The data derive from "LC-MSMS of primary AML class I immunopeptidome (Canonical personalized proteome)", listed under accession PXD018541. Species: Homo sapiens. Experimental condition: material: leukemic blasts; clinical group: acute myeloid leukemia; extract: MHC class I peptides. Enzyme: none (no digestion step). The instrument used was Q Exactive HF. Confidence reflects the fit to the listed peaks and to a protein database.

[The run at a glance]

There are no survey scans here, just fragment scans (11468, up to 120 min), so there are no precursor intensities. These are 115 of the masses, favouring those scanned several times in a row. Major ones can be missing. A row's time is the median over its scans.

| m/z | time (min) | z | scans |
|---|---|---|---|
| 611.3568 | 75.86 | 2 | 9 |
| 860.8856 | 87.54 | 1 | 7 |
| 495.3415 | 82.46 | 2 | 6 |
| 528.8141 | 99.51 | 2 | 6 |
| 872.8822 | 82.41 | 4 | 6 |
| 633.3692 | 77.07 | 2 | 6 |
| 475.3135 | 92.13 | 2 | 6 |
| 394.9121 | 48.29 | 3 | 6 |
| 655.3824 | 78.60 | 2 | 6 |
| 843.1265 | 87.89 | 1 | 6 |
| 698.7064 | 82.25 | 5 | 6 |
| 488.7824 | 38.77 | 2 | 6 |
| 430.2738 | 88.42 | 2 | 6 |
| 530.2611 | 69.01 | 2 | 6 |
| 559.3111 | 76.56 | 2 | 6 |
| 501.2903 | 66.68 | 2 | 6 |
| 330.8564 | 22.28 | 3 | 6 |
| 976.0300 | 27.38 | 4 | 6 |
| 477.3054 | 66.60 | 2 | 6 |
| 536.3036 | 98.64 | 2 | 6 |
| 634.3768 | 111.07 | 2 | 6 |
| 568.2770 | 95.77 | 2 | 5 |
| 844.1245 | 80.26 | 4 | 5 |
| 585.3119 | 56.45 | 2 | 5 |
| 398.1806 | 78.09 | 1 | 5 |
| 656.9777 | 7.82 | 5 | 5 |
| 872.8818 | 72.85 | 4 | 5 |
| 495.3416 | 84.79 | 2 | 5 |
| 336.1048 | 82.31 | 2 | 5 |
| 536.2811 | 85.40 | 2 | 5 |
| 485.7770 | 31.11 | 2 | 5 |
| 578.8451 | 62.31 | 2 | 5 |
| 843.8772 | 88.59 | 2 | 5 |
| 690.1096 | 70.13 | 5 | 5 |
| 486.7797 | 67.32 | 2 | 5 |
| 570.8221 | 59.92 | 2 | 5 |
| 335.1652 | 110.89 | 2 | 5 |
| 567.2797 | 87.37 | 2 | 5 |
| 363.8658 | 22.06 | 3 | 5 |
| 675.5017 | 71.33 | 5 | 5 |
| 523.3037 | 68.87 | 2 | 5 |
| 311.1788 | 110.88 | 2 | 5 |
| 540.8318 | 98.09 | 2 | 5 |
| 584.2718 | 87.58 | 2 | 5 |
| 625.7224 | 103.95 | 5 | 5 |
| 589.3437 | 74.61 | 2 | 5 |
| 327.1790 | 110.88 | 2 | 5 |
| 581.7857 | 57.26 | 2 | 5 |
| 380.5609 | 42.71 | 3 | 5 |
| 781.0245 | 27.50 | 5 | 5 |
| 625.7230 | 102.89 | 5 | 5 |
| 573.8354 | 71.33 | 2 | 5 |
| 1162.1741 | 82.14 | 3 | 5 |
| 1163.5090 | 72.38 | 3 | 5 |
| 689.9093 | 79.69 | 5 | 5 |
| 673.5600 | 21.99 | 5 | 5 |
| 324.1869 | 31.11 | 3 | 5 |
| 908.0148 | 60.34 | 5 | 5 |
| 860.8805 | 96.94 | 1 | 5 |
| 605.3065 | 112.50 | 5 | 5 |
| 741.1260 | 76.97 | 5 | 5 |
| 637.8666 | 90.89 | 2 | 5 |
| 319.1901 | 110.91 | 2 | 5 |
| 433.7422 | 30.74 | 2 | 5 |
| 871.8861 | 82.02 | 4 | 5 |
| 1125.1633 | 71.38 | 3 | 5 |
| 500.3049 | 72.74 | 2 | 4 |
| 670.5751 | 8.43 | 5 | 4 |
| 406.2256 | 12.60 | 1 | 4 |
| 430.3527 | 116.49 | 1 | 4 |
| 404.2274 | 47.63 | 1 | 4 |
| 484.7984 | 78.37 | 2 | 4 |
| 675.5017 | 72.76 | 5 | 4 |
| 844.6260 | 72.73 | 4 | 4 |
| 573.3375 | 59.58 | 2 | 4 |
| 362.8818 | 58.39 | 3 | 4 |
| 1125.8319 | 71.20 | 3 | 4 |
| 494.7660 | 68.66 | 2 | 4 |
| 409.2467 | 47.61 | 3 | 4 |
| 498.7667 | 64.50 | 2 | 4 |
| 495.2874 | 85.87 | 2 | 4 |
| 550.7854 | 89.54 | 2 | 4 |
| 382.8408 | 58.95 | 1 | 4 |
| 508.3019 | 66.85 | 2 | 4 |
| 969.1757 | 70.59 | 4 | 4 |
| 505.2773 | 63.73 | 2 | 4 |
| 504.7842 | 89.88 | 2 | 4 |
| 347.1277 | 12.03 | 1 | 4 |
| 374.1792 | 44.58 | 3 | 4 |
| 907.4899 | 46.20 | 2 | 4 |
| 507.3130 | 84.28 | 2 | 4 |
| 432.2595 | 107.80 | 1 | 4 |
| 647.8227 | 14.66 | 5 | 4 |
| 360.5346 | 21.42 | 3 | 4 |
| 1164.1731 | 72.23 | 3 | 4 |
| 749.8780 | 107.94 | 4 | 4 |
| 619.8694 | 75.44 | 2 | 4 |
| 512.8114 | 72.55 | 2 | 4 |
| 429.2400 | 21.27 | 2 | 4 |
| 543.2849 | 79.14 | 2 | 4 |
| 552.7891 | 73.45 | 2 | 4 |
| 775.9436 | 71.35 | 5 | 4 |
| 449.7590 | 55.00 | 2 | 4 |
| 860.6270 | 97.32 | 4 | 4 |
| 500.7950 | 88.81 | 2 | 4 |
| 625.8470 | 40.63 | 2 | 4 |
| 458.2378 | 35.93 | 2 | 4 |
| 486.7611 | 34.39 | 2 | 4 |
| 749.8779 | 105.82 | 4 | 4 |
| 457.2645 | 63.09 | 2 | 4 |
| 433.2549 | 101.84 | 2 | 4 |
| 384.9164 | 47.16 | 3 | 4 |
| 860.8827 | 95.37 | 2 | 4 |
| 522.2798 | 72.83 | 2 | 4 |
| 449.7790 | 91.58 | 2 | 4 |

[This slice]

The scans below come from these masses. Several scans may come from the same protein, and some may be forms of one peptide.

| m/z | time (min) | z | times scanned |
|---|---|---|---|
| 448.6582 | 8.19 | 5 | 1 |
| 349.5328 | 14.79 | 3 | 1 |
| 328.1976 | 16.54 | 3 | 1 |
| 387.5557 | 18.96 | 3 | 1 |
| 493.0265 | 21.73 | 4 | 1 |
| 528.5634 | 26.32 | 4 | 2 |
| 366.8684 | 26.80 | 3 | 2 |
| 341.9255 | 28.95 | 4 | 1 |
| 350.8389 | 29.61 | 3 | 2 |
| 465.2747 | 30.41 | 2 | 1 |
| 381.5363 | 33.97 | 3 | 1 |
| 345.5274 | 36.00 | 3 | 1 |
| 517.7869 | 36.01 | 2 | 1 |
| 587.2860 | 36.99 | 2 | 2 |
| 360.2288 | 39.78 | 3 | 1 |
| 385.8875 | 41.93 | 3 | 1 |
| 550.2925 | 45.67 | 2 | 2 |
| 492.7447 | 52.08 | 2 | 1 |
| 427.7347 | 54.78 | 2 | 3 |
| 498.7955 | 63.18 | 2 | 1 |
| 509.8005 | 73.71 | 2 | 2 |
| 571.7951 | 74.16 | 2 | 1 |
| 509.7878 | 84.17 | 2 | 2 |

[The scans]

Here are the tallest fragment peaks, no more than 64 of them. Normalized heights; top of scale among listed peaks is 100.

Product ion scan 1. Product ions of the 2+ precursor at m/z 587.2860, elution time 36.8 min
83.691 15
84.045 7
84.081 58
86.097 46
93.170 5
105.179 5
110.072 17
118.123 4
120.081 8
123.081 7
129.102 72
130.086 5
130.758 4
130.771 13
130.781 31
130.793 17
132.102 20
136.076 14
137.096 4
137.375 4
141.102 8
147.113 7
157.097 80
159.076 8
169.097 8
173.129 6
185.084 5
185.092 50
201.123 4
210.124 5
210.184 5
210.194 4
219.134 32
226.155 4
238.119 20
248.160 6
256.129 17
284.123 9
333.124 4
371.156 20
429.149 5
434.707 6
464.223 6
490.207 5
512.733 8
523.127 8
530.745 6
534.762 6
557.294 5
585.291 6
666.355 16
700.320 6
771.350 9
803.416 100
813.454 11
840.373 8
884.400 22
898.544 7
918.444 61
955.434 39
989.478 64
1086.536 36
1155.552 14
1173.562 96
Annotated peaks: 132.102: y1 +L | 219.134: y2 +S | 666.355: y6 | 803.416: y7 +H | 918.444: y8 +D | 989.478: y9 +A | 1086.536: y10 +P | 185.092: b2 +SP | 256.129: b3 +A | 371.156: b4 +D | 884.400: b8 | 955.434: b9 +A | 201.123: y2-H2O | 534.762: y10-H2O++ | 238.119: b3-H2O | 490.207: b5-H2O | 512.733: b10-H2O++ | 157.097: a2 | 1173.562: prec | 141.102: PA-CO internal | 159.076: AS internal | 169.097: PA internal | 284.123: PAD internal | 86.097: imm. L/I | 110.072: imm. H | 136.076: imm. Y
Plausible peptides:
- SPADHRGYASL (firm, 99%)

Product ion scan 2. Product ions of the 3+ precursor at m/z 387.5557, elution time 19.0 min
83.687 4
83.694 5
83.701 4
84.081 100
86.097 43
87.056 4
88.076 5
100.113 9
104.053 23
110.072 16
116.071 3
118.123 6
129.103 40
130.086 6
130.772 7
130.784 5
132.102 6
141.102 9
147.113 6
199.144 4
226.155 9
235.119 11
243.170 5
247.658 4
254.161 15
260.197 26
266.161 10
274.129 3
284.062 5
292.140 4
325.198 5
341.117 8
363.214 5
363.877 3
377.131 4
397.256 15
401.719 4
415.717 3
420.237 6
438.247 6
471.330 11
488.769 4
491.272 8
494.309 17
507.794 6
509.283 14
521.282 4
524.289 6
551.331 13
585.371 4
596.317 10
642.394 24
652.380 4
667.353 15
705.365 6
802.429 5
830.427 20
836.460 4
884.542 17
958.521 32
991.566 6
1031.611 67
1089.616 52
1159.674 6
Annotated peaks: 132.102: y1 +L | 260.197: y2 +K | 397.256: y3 +H | 494.309: y4 +P | 247.658: y4++ | 551.331: y5 +G | 652.380: y6 +T | 836.460: y8 +PS | 1089.616: y10 +PR | 363.877: y10+++ | 325.198: b3 +APR | 509.283: b5 +PS | 667.353: b7 +TG | 243.170: y2-NH3 | 491.272: b5-H2O | 141.102: a2 | 292.140: GPH internal | 363.214: PHK internal | 420.237: GPHK internal | 438.247: PRPS internal | 596.317: PRPSTG internal | 84.081: imm. K-NH3 | 86.097: imm. L/I | 110.072: imm. H
Plausible peptides:
- APRPSTGPHKL (firm, 99%)

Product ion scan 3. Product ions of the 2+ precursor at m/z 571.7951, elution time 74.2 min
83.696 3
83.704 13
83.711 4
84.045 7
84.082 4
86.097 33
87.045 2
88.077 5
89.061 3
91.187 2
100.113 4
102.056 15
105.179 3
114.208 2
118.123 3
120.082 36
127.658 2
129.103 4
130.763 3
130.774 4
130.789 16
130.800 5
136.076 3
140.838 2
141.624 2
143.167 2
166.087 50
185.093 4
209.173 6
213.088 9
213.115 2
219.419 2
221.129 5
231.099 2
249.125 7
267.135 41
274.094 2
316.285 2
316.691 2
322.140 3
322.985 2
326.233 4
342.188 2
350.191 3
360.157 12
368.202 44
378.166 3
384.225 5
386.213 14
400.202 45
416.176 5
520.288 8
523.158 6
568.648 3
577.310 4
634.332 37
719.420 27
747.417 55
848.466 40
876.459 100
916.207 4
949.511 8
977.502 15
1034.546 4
Annotated peaks: 166.087: y1 +F | 267.135: y2 +T | 520.288: b4 | 577.310: b5 +G | 634.332: b6 +G | 747.417: b7 +L | 876.459: b8 +E | 977.502: b9 +T | 249.125: y2-H2O | 378.166: y3-H2O | 719.420: a7 | 848.466: a8 | 949.511: a9 | 213.088: ET-H2O internal | 231.099: ET internal | 84.045: imm. E-H2O | 86.097: imm. L/I | 102.056: imm. E | 120.082: imm. F | 136.076: imm. Y
Plausible peptides:
- RYTVGGLETF (firm, 99%)

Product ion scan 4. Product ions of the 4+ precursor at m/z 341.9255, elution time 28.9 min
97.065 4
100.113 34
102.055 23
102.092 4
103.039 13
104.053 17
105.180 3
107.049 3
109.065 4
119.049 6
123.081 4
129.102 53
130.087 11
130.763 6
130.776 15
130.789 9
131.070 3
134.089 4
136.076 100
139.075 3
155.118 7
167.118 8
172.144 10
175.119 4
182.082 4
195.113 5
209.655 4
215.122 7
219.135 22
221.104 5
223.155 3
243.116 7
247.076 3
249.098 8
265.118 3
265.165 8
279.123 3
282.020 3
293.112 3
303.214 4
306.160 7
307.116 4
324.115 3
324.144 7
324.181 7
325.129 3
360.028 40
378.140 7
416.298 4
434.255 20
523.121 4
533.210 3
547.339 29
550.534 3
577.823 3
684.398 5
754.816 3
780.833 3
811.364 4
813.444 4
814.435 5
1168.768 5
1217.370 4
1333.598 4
Annotated peaks: 306.160: y2 +RM | 434.255: y3 +K | 547.339: y4 +L | 684.398: y5 +H | 813.444: y6 +E | 243.116: b2-NH3 | 102.055: imm. E | 104.053: imm. M | 136.076: imm. Y
Plausible peptides:
- KMYEEHLKRM (firm, 99%)

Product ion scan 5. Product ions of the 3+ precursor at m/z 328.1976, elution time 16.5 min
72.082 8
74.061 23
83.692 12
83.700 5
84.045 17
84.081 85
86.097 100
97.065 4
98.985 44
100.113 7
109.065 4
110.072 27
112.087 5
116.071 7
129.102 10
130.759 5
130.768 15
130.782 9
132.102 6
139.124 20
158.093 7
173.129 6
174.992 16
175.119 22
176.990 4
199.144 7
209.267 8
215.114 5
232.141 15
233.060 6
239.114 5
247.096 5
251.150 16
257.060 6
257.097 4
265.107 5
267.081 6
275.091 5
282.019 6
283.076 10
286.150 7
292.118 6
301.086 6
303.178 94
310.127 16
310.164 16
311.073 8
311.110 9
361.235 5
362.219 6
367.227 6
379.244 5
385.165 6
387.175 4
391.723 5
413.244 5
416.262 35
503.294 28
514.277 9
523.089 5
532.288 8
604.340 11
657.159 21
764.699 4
Annotated peaks: 175.119: y1 +R | 232.141: y2 +G | 303.178: y3 +A | 416.262: y4 +I | 503.294: y5 +S | 604.340: y6 +T | 379.244: b3 +KLH | 158.093: y1-NH3 | 215.114: y2-NH3 | 286.150: y3-NH3 | 361.235: b3-H2O | 362.219: b3-NH3 | 239.114: HT internal | 251.150: LH internal | 74.061: imm. T | 84.081: imm. K-NH3 | 86.097: imm. L/I | 110.072: imm. H | 112.087: imm. R-NH3
Plausible peptides:
- KLHTSIAGR (firm, 99%)

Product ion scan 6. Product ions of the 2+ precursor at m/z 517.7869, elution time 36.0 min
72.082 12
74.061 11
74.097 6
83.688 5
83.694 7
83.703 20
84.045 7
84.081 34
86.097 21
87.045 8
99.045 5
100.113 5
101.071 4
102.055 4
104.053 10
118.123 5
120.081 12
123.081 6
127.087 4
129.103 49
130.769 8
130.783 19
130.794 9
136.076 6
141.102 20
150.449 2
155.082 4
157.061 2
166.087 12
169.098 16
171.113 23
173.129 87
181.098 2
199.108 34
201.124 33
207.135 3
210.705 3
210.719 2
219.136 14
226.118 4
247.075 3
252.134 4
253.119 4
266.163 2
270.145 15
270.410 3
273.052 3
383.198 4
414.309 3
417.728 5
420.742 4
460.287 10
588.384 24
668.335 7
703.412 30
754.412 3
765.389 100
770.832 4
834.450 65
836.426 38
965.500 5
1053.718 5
Annotated peaks: 460.287: y4 | 588.384: y5 +K | 703.412: y6 +D | 834.450: y7 +M | 417.728: y7++ | 201.124: b2 +TV | 74.061: a1 | 173.129: a2 | 72.082: imm. V | 84.081: imm. K-NH3 | 86.097: imm. L/I | 104.053: imm. M
Plausible peptides:
- TVMDKTRAL (firm, 99%)

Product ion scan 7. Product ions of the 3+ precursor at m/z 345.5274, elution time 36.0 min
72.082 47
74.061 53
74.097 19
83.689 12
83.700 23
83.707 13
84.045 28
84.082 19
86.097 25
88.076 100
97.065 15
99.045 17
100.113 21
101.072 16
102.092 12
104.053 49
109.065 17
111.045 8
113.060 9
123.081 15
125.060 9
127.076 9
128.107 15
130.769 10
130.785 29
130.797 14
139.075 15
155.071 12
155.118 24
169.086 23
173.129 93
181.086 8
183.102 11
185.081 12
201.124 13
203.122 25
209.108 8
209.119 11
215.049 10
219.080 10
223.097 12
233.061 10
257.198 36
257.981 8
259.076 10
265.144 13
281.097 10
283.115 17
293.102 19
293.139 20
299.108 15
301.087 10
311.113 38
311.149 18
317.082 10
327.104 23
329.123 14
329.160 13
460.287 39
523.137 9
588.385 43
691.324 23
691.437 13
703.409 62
The same neutral mass as scan 6, at another charge and at about the same time. Shared peaks include that scan's b2, y4, y5 and y6.
Annotated peaks: 460.287: y4 | 588.385: y5 +K | 703.409: y6 +D | 201.124: b2 +TV | 74.061: a1 | 173.129: a2 | 72.082: imm. V | 84.082: imm. K-NH3 | 86.097: imm. L/I | 104.053: imm. M
Plausible peptides:
- TVMDKTRAL (firm, 98%)

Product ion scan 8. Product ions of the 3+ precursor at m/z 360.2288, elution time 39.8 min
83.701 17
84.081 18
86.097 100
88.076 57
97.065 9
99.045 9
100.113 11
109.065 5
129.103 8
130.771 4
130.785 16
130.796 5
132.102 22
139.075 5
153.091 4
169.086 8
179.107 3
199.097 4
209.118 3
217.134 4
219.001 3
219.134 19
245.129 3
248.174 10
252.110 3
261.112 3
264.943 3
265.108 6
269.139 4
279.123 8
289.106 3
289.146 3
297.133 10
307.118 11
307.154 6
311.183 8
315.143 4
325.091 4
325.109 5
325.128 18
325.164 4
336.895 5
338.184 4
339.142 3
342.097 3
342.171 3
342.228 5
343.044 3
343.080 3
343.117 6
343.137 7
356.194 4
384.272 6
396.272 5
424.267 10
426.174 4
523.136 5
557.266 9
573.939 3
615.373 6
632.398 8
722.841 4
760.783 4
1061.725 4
Annotated peaks: 132.102: y1 +L | 248.174: b4++ | 632.398: b5 +H | 615.373: b5-NH3 | 84.081: imm. K-NH3 | 86.097: imm. L/I
Plausible peptides:
- KIRPHITTL (good, 85%)
- something else (speculative, 15%)
Likely co-fragmented peptide: GPRLVSNHSL [z=3] - 219.134: y2 | 311.183: b3 | 356.194: y3 | 424.267: b4 | 557.266: y5

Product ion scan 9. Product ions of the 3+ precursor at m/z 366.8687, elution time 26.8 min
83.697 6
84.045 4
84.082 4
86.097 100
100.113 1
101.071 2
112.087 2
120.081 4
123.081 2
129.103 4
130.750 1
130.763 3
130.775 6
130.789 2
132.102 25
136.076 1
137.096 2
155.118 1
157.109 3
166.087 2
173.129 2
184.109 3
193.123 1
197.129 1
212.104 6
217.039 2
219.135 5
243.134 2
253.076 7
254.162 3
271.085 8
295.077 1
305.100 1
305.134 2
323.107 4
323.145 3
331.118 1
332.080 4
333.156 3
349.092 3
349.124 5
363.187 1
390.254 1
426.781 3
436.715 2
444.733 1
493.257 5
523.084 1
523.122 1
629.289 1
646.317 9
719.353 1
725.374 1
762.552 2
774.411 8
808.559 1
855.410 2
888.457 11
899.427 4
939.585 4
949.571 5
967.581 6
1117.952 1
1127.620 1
Annotated peaks: 132.102: y1 +L | 646.317: y5 | 774.411: y6 +K | 888.457: y7 +N | 444.733: y7++ | 493.257: y8++ +P | 243.134: y2-H2O | 629.289: y5-NH3 | 184.109: PN-CO internal | 212.104: PN internal | 725.374: PNKNRD internal | 84.045: imm. E-H2O | 84.082: imm. K-NH3 | 86.097: imm. L/I | 112.087: imm. R-NH3
Plausible peptides:
- LPNKNRDEL (firm, 99%)

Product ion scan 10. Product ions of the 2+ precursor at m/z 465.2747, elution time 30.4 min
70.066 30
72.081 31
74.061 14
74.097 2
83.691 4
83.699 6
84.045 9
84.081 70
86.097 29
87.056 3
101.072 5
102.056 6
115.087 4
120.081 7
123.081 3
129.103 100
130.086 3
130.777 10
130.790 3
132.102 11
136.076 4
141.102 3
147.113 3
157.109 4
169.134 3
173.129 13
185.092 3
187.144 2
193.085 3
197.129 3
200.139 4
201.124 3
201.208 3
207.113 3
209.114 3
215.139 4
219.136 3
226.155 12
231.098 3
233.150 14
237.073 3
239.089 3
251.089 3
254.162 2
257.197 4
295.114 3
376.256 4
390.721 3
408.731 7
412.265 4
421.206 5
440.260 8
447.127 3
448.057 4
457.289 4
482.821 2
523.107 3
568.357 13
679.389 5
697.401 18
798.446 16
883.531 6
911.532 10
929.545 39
Annotated peaks: 132.102: y1 +L | 233.150: y2 +T | 254.162: b2 +RP | 440.260: b4 +SV | 568.357: b5 +K | 697.401: b6 +E | 798.446: b7 +T | 215.139: y2-H2O | 679.389: b6-H2O | 390.721: b7-H2O++ | 412.265: a4 | 929.545: prec | 70.066: imm. P | 72.081: imm. V | 74.061: imm. T | 84.045: imm. E-H2O | 84.081: imm. K-NH3 | 86.097: imm. L/I | 102.056: imm. E
Plausible peptides:
- RPSVKETL (firm, 98%)

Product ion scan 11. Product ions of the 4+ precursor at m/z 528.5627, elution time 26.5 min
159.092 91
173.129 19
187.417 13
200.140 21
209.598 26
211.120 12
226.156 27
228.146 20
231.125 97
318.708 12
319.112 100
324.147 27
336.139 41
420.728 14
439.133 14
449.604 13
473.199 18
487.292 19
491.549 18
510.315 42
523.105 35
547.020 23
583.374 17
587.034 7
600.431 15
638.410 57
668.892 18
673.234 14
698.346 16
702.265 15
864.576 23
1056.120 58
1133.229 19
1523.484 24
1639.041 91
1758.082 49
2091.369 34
Annotated peaks: 336.139: y2 +WM | 473.199: y3 +H | 698.346: y5 +PK | 668.892: y11++ | 228.146: b2 +AR | 510.315: b5 +GPK | 638.410: b6 +K | 1639.041: b15 | 547.020: b15+++ | 211.120: b2-NH3 | 1758.082: b16-H2O | 1056.120: prec++ | 226.156: PK internal | 324.147: HW internal | 159.092: imm. W
Plausible peptides:
- ARGPKKHLKRVAAPKHWM (good, 90%)

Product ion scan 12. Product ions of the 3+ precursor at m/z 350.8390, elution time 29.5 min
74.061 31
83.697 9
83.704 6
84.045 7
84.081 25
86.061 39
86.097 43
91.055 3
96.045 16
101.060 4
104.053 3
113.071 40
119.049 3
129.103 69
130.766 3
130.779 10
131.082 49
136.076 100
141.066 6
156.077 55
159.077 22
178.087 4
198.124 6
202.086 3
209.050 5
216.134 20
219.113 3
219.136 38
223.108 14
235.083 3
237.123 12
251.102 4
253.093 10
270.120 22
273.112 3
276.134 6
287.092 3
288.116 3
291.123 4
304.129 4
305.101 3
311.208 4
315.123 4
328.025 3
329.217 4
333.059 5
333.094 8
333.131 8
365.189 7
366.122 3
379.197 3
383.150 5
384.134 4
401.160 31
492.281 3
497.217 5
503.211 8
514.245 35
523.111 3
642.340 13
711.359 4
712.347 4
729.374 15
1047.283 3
Annotated peaks: 156.077: y1 +H | 270.120: y2 +N | 401.160: y3 +M | 514.245: y4 +I | 642.340: y5 +K | 729.374: y6 +S | 365.189: y6++ | 159.077: b2 +GT | 253.093: y2-NH3 | 383.150: y3-H2O | 384.134: y3-NH3 | 497.217: y4-NH3 | 711.359: y6-H2O | 712.347: y6-NH3 | 141.066: b2-H2O | 304.129: b3-H2O | 131.082: a2 | 198.124: SK-H2O internal | 216.134: SK internal | 223.108: YS-CO internal | 251.102: YS internal | 311.208: SKI-H2O internal | 329.217: SKI internal | 379.197: YSK internal | 492.281: YSKI internal | 74.061: imm. T | 84.081: imm. K-NH3 | 86.097: imm. L/I | 104.053: imm. M | 136.076: imm. Y
Plausible peptides:
- GTYSKIMNH (firm, 99%)

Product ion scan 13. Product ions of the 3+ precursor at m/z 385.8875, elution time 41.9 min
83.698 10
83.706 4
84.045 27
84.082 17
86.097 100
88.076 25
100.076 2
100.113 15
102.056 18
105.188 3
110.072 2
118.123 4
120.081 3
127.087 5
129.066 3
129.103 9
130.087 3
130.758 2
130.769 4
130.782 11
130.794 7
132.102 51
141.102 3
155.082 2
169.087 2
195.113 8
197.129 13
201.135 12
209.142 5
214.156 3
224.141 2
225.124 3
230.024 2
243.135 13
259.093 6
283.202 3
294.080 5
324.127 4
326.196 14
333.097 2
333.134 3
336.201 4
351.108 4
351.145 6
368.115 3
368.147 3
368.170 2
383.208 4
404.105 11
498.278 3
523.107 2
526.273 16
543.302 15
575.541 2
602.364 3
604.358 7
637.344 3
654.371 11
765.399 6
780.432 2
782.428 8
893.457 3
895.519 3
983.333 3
Annotated peaks: 132.102: y1 +L | 155.082: b2 +GP | 526.273: b5 +RSQ | 654.371: b6 +K | 782.428: b7 +Q | 895.519: b8 +L | 243.135: y2-H2O | 637.344: b6-NH3 | 765.399: b7-NH3 | 383.208: b7-NH3++ | 127.087: a2 | 498.278: a5 | 84.045: imm. E-H2O | 84.082: imm. K-NH3 | 86.097: imm. L/I | 102.056: imm. E
Plausible peptides:
- GPRSQKQLEL (firm, 99%)

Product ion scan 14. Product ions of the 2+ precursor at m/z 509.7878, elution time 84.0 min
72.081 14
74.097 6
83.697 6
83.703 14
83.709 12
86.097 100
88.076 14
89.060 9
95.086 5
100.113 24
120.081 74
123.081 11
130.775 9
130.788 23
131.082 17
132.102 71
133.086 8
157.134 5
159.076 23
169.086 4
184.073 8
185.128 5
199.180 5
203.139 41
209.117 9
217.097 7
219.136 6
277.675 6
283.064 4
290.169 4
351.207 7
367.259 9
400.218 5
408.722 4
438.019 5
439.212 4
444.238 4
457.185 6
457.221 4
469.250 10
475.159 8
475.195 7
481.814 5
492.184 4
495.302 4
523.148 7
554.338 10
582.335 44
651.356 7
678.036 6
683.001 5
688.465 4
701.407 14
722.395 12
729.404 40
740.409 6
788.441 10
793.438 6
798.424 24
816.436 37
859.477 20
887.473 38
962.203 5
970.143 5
Annotated peaks: 132.102: y1 +L | 203.139: y2 +A | 290.169: y3 +S | 469.250: b4 | 582.335: b5 +L | 729.404: b6 +F | 816.436: b7 +S | 408.722: b7++ | 887.473: b8 +A | 444.238: b8++ | 185.128: y2-H2O | 798.424: b7-H2O | 554.338: a5 | 701.407: a6 | 788.441: a7 | 859.477: a8 | 131.082: SA-CO internal | 159.076: SA internal | 495.302: PRQL internal | 86.097: imm. L/I | 120.081: imm. F
Plausible peptides:
- SPRQLFSAL (firm, 99%)

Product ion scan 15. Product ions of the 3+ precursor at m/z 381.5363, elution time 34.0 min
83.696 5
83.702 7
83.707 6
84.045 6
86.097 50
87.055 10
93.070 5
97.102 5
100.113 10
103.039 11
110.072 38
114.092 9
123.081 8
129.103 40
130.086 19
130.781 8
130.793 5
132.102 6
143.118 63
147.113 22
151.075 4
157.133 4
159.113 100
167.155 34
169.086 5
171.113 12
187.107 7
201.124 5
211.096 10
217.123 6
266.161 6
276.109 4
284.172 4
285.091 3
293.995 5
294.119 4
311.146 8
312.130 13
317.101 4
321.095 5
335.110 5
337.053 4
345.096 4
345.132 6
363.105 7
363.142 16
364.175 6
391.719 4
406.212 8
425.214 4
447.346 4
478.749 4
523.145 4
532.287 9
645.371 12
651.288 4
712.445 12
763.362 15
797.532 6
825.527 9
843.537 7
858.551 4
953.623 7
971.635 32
Annotated peaks: 147.113: y1 +K | 284.172: y2 +H | 532.287: y4 +FT | 645.371: y5 +L | 391.719: y6++ +H | 478.749: y8++ +SS | 187.107: b2 +SV | 129.103: y1-H2O | 130.086: y1-NH3 | 266.161: y2-H2O | 159.113: a2 | 294.119: SSH-H2O internal | 312.130: SSH internal | 425.214: SSHL internal | 86.097: imm. L/I | 110.072: imm. H
Plausible peptides:
- SVSSHLFTHK (firm, 99%)

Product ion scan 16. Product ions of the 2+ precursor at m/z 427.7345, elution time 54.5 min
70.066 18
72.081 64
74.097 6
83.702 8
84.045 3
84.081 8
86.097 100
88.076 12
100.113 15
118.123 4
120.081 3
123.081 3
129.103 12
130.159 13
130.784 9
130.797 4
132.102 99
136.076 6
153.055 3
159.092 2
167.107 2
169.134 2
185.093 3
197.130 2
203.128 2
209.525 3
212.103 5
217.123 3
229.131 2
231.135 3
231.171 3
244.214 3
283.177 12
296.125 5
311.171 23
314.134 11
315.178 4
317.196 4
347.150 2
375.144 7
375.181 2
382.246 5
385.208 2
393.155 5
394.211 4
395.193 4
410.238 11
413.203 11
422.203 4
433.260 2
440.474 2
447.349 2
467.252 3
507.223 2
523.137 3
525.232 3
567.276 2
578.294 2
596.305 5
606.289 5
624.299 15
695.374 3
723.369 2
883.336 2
Annotated peaks: 132.102: y1 +L | 231.171: y2 +V | 197.130: b2 +VP | 413.203: b4 +SE | 567.276: b6 +PG | 624.299: b7 +G | 723.369: b8 +V | 395.193: b4-H2O | 606.289: b7-H2O | 169.134: a2 | 385.208: a4 | 596.305: a7 | 695.374: a8 | 185.093: PS internal | 212.103: PGG internal | 296.125: PSE-H2O internal | 311.171: PGGV internal | 314.134: PSE internal | 525.232: PSEPGG internal | 70.066: imm. P | 72.081: imm. V | 84.045: imm. E-H2O | 86.097: imm. L/I
Plausible peptides:
- VPSEPGGVL (good, 95%)

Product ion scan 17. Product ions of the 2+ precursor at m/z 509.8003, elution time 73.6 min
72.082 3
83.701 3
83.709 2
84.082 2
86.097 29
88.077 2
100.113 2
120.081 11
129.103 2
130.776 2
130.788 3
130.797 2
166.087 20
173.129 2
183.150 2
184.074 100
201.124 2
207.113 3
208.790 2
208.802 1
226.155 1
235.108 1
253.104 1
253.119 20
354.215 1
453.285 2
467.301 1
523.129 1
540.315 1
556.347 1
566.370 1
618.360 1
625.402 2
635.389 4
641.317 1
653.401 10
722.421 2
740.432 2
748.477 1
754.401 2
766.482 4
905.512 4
Annotated peaks: 166.087: y1 +F | 253.119: y2 +S | 905.512: y8 | 467.301: b4 | 566.370: b5 +V | 653.401: b6 +S | 766.482: b7 +I | 235.108: y2-H2O | 635.389: b6-H2O | 748.477: b7-H2O | 183.150: a2 | 625.402: a6 | 173.129: SI-CO internal | 201.124: SI internal | 226.155: PK internal | 354.215: PKQ internal | 453.285: PKQV internal | 540.315: PKQVS internal | 72.082: imm. V | 84.082: imm. K-NH3 | 86.097: imm. L/I | 120.081: imm. F
Plausible peptides:
- IPKQVSISF (good, 95%)

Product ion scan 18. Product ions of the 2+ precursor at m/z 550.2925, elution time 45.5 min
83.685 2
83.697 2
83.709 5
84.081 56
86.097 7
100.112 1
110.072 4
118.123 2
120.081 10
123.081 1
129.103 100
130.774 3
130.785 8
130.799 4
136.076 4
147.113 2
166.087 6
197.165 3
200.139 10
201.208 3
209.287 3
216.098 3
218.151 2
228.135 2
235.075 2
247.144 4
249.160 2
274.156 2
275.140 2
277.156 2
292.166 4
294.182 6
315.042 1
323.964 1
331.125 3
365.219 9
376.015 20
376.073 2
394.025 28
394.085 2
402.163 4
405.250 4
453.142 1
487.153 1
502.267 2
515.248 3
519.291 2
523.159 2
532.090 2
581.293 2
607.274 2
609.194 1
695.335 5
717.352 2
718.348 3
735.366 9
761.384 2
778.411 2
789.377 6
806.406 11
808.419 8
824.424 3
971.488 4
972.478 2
Annotated peaks: 166.087: y1 +F | 294.182: y2 +K | 365.219: y3 +A | 581.293: y5 +TD | 695.335: y6 +N | 808.419: y7 +I | 971.488: y8 +Y | 292.166: b2 +KY | 405.250: b3 +I | 519.291: b4 +N | 735.366: b6 +TD | 806.406: b7 +A | 277.156: y2-NH3 | 274.156: b2-H2O | 275.140: b2-NH3 | 502.267: b4-NH3 | 717.352: b6-H2O | 718.348: b6-NH3 | 789.377: b7-NH3 | 778.411: a7 | 331.125: NTD internal | 402.163: NTDA internal | 84.081: imm. K-NH3 | 86.097: imm. L/I | 120.081: imm. F | 136.076: imm. Y
Plausible peptides:
- KYINTDAKF (firm, 99%)

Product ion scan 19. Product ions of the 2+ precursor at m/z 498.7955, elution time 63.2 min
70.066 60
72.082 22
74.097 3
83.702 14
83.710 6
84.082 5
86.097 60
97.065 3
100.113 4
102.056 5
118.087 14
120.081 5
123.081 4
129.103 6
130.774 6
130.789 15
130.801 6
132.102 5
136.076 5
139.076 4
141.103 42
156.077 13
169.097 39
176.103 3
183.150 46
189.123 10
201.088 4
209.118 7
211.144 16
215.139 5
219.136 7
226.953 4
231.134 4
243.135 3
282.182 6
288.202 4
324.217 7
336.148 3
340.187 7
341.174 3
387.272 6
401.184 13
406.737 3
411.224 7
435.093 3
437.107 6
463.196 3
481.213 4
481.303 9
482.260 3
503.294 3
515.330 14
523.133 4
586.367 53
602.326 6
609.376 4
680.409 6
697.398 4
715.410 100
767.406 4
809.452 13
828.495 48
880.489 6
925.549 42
Annotated peaks: 132.102: y1 +L | 288.202: y2 +R | 387.272: y3 +V | 515.330: y4 +Q | 586.367: y5 +A | 715.410: y6 +E | 828.495: y7 +I | 925.549: y8 +P | 169.097: b2 +AP | 282.182: b3 +I | 411.224: b4 +E | 482.260: b5 +A | 697.398: y6-H2O | 141.103: a2 | 183.150: PI-CO internal | 201.088: EA internal | 211.144: PI internal | 215.139: IE-CO internal | 243.135: IE internal | 340.187: PIE internal | 70.066: imm. P | 72.082: imm. V | 86.097: imm. L/I | 102.056: imm. E
Plausible peptides:
- APIEAQVRL (firm, 99%)

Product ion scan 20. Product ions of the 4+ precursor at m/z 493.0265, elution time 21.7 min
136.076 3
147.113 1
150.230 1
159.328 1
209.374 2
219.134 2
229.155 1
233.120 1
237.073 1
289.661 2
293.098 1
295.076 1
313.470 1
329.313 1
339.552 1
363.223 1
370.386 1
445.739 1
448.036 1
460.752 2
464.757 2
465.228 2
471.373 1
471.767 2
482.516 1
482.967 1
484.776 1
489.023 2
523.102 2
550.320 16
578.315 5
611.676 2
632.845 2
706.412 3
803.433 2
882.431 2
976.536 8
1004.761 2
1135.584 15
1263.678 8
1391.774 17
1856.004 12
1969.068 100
Annotated peaks: 219.134: y2 +SL | 882.431: y7 | 1135.584: y9 +PR | 1263.678: y10 +K | 1391.774: y11 +K | 465.228: b4 | 233.120: b4++ | 578.315: b5 +I | 289.661: b5++ | 706.412: b6 +K | 363.223: b9+++ +KPR | 550.320: a5 | 136.076: imm. Y
Plausible peptides:
- HRNGIKKPRSQRYESL (good, 90%)

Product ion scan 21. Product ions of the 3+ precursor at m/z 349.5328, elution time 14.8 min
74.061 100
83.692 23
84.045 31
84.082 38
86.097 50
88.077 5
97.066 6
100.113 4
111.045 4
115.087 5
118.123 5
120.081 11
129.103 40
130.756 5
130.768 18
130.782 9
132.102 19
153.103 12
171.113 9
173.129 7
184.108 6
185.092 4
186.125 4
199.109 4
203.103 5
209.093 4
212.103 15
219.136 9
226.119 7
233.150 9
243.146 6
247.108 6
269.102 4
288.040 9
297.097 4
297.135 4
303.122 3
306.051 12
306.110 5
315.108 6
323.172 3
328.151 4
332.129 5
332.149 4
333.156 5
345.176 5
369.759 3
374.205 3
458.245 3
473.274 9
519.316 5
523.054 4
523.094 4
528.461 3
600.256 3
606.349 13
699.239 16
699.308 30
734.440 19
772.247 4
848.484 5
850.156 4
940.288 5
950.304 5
Annotated peaks: 132.102: y1 +L | 233.150: y2 +T | 519.316: y5 +GKT | 606.349: y6 +S | 734.440: y7 +K | 848.484: y8 +N | 473.274: y9++ +P | 199.109: b2 +TP | 458.245: b9++ | 74.061: a1 | 171.113: a2 | 374.205: SGKT internal | 84.082: imm. K-NH3 | 86.097: imm. L/I
Plausible peptides:
- TPNKSGKTTL (firm, 99%)

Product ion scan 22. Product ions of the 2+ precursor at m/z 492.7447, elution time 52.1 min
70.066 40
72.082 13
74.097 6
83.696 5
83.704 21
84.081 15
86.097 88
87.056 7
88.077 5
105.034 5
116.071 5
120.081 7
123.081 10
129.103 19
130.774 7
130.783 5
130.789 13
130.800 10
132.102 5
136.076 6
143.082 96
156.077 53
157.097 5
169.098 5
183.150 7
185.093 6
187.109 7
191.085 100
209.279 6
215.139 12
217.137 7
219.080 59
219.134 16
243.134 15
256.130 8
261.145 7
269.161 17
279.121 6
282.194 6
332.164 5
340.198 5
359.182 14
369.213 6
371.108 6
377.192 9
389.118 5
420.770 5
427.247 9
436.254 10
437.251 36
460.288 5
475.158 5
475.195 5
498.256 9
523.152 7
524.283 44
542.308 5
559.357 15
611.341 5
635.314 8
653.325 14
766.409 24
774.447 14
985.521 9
Annotated peaks: 156.077: y1 +H | 269.161: y2 +L | 340.198: y3 +A | 437.251: y4 +P | 524.283: y5 +S | 653.325: y6 +E | 766.409: y7 +L | 219.080: b2 +SM | 332.164: b3 +L | 635.314: y6-H2O | 191.085: a2 | 157.097: SP-CO internal | 169.098: PA internal | 185.093: SP internal | 215.139: LE-CO internal | 243.134: LE internal | 256.130: SPA internal | 369.213: SPAL internal | 70.066: imm. P | 86.097: imm. L/I
Plausible peptides:
- SMLESPALH (firm, 99%)

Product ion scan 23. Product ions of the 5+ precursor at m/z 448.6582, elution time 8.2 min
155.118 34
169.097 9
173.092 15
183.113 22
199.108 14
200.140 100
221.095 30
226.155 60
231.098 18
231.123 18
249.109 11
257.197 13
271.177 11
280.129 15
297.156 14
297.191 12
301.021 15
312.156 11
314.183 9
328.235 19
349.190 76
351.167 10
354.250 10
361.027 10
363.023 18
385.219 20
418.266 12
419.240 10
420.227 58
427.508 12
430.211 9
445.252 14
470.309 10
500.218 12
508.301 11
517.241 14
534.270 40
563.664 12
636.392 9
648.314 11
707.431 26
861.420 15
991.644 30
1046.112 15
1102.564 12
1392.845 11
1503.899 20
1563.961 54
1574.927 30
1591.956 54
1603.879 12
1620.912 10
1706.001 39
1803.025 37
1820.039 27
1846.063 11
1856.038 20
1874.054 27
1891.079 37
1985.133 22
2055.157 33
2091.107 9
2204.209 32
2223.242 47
Annotated peaks: 221.095: y2 +AM | 349.190: y3 +K | 420.227: y4 +A | 534.270: y5 +N | 648.314: y6 +N | 200.140: b2 +AK | 328.235: b3 +K | 707.431: b6 +HNK | 418.266: b7++ +K | 1591.956: b14 | 1706.001: b15 +N | 1820.039: b16 +N | 1891.079: b17 +A | 517.241: y5-NH3 | 183.113: b2-NH3 | 1503.899: b13-NH3 | 1574.927: b14-NH3 | 1803.025: b16-NH3 | 1874.054: b17-NH3 | 1563.961: a14 | 445.252: prec-NH3^5 | 257.197: KK internal | 271.177: AKA internal | 314.183: NAK internal | 385.219: NAKA internal | 508.301: KKHN internal
Plausible peptides:
- AKKHNKKGLKKMQANNAKAM (firm, 99%)

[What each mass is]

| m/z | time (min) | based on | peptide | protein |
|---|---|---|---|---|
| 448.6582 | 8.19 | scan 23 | AKKHNKKGLKKMQANNAKAM | RPL29 |
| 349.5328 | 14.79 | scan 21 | TPNKSGKTTL | NUP153 |
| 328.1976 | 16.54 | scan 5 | KLHTSIAGR | HMGCR |
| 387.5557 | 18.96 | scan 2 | APRPSTGPHKL | RPS4X (or a close relative) |
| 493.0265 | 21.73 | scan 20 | HRNGIKKPRSQRYESL | RPL29 |
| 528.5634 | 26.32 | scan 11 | ARGPKKHLKRVAAPKHWM | RPS4X (or a close relative) |
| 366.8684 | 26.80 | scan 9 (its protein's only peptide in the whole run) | LPNKNRDEL | TBXAS1 (rests on one peptide) |
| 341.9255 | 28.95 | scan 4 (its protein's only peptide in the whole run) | KMYEEHLKRM | ERH (rests on one peptide) |
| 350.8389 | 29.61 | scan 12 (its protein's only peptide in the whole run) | GTYSKIMNH | ROCK1 (rests on one peptide) |
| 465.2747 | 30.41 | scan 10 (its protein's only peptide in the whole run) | RPSVKETL | MIS18BP1 (rests on one peptide) |
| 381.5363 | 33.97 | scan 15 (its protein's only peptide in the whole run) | SVSSHLFTHK | ZNF697 (rests on one peptide) |
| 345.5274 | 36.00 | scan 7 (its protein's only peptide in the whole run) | TVMDKTRAL | CARD16 (or a close relative) (rests on one peptide) |
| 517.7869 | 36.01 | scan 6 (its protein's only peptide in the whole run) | TVMDKTRAL | CARD16 (or a close relative) (rests on one peptide) |
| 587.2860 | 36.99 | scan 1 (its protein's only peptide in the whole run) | SPADHRGYASL | SOX4 (rests on one peptide) |
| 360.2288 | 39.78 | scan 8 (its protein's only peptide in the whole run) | KIRPHITTL | PUM2 (rests on one peptide) |
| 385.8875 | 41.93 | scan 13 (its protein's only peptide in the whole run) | GPRSQKQLEL | NSMCE3 (rests on one peptide) |
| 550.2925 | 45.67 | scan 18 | KYINTDAKF | TRPC4AP |
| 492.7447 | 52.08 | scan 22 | SMLESPALH | NUP153 |
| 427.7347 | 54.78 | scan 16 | VPSEPGGVL | PTPN6 |
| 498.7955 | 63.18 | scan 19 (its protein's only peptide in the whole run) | APIEAQVRL | RBM5 (rests on one peptide) |
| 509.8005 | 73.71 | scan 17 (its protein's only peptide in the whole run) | IPKQVSISF | NMD3 (rests on one peptide) |
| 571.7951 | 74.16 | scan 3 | RYTVGGLETF | PTPN6 |
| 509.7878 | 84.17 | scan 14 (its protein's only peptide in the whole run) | SPRQLFSAL | MAN2C1 (rests on one peptide) |

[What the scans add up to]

- Scans 2 and 11: 2 peptides of Small ribosomal subunit protein eS4, X isoform (RPS4X, P62701). These scans cover residues 2-19 and 28-38 of its 263 residues. Each could also come from a close relative.
- Scans 3 and 16: 2 peptides of Tyrosine-protein phosphatase non-receptor type 6 (PTPN6, P29350). These scans cover residues 175-184 and 422-430 of its 595 residues.
- Scans 20 and 23: 2 peptides of Large ribosomal subunit protein eL29 (RPL29, P47914). These scans cover residues 17-32 and 46-65 of its 159 residues.
- Scans 21 and 22: 2 peptides of Nuclear pore complex protein Nup153 (NUP153, P49790). These scans cover residues 139-147 and 699-708 of its 1475 residues.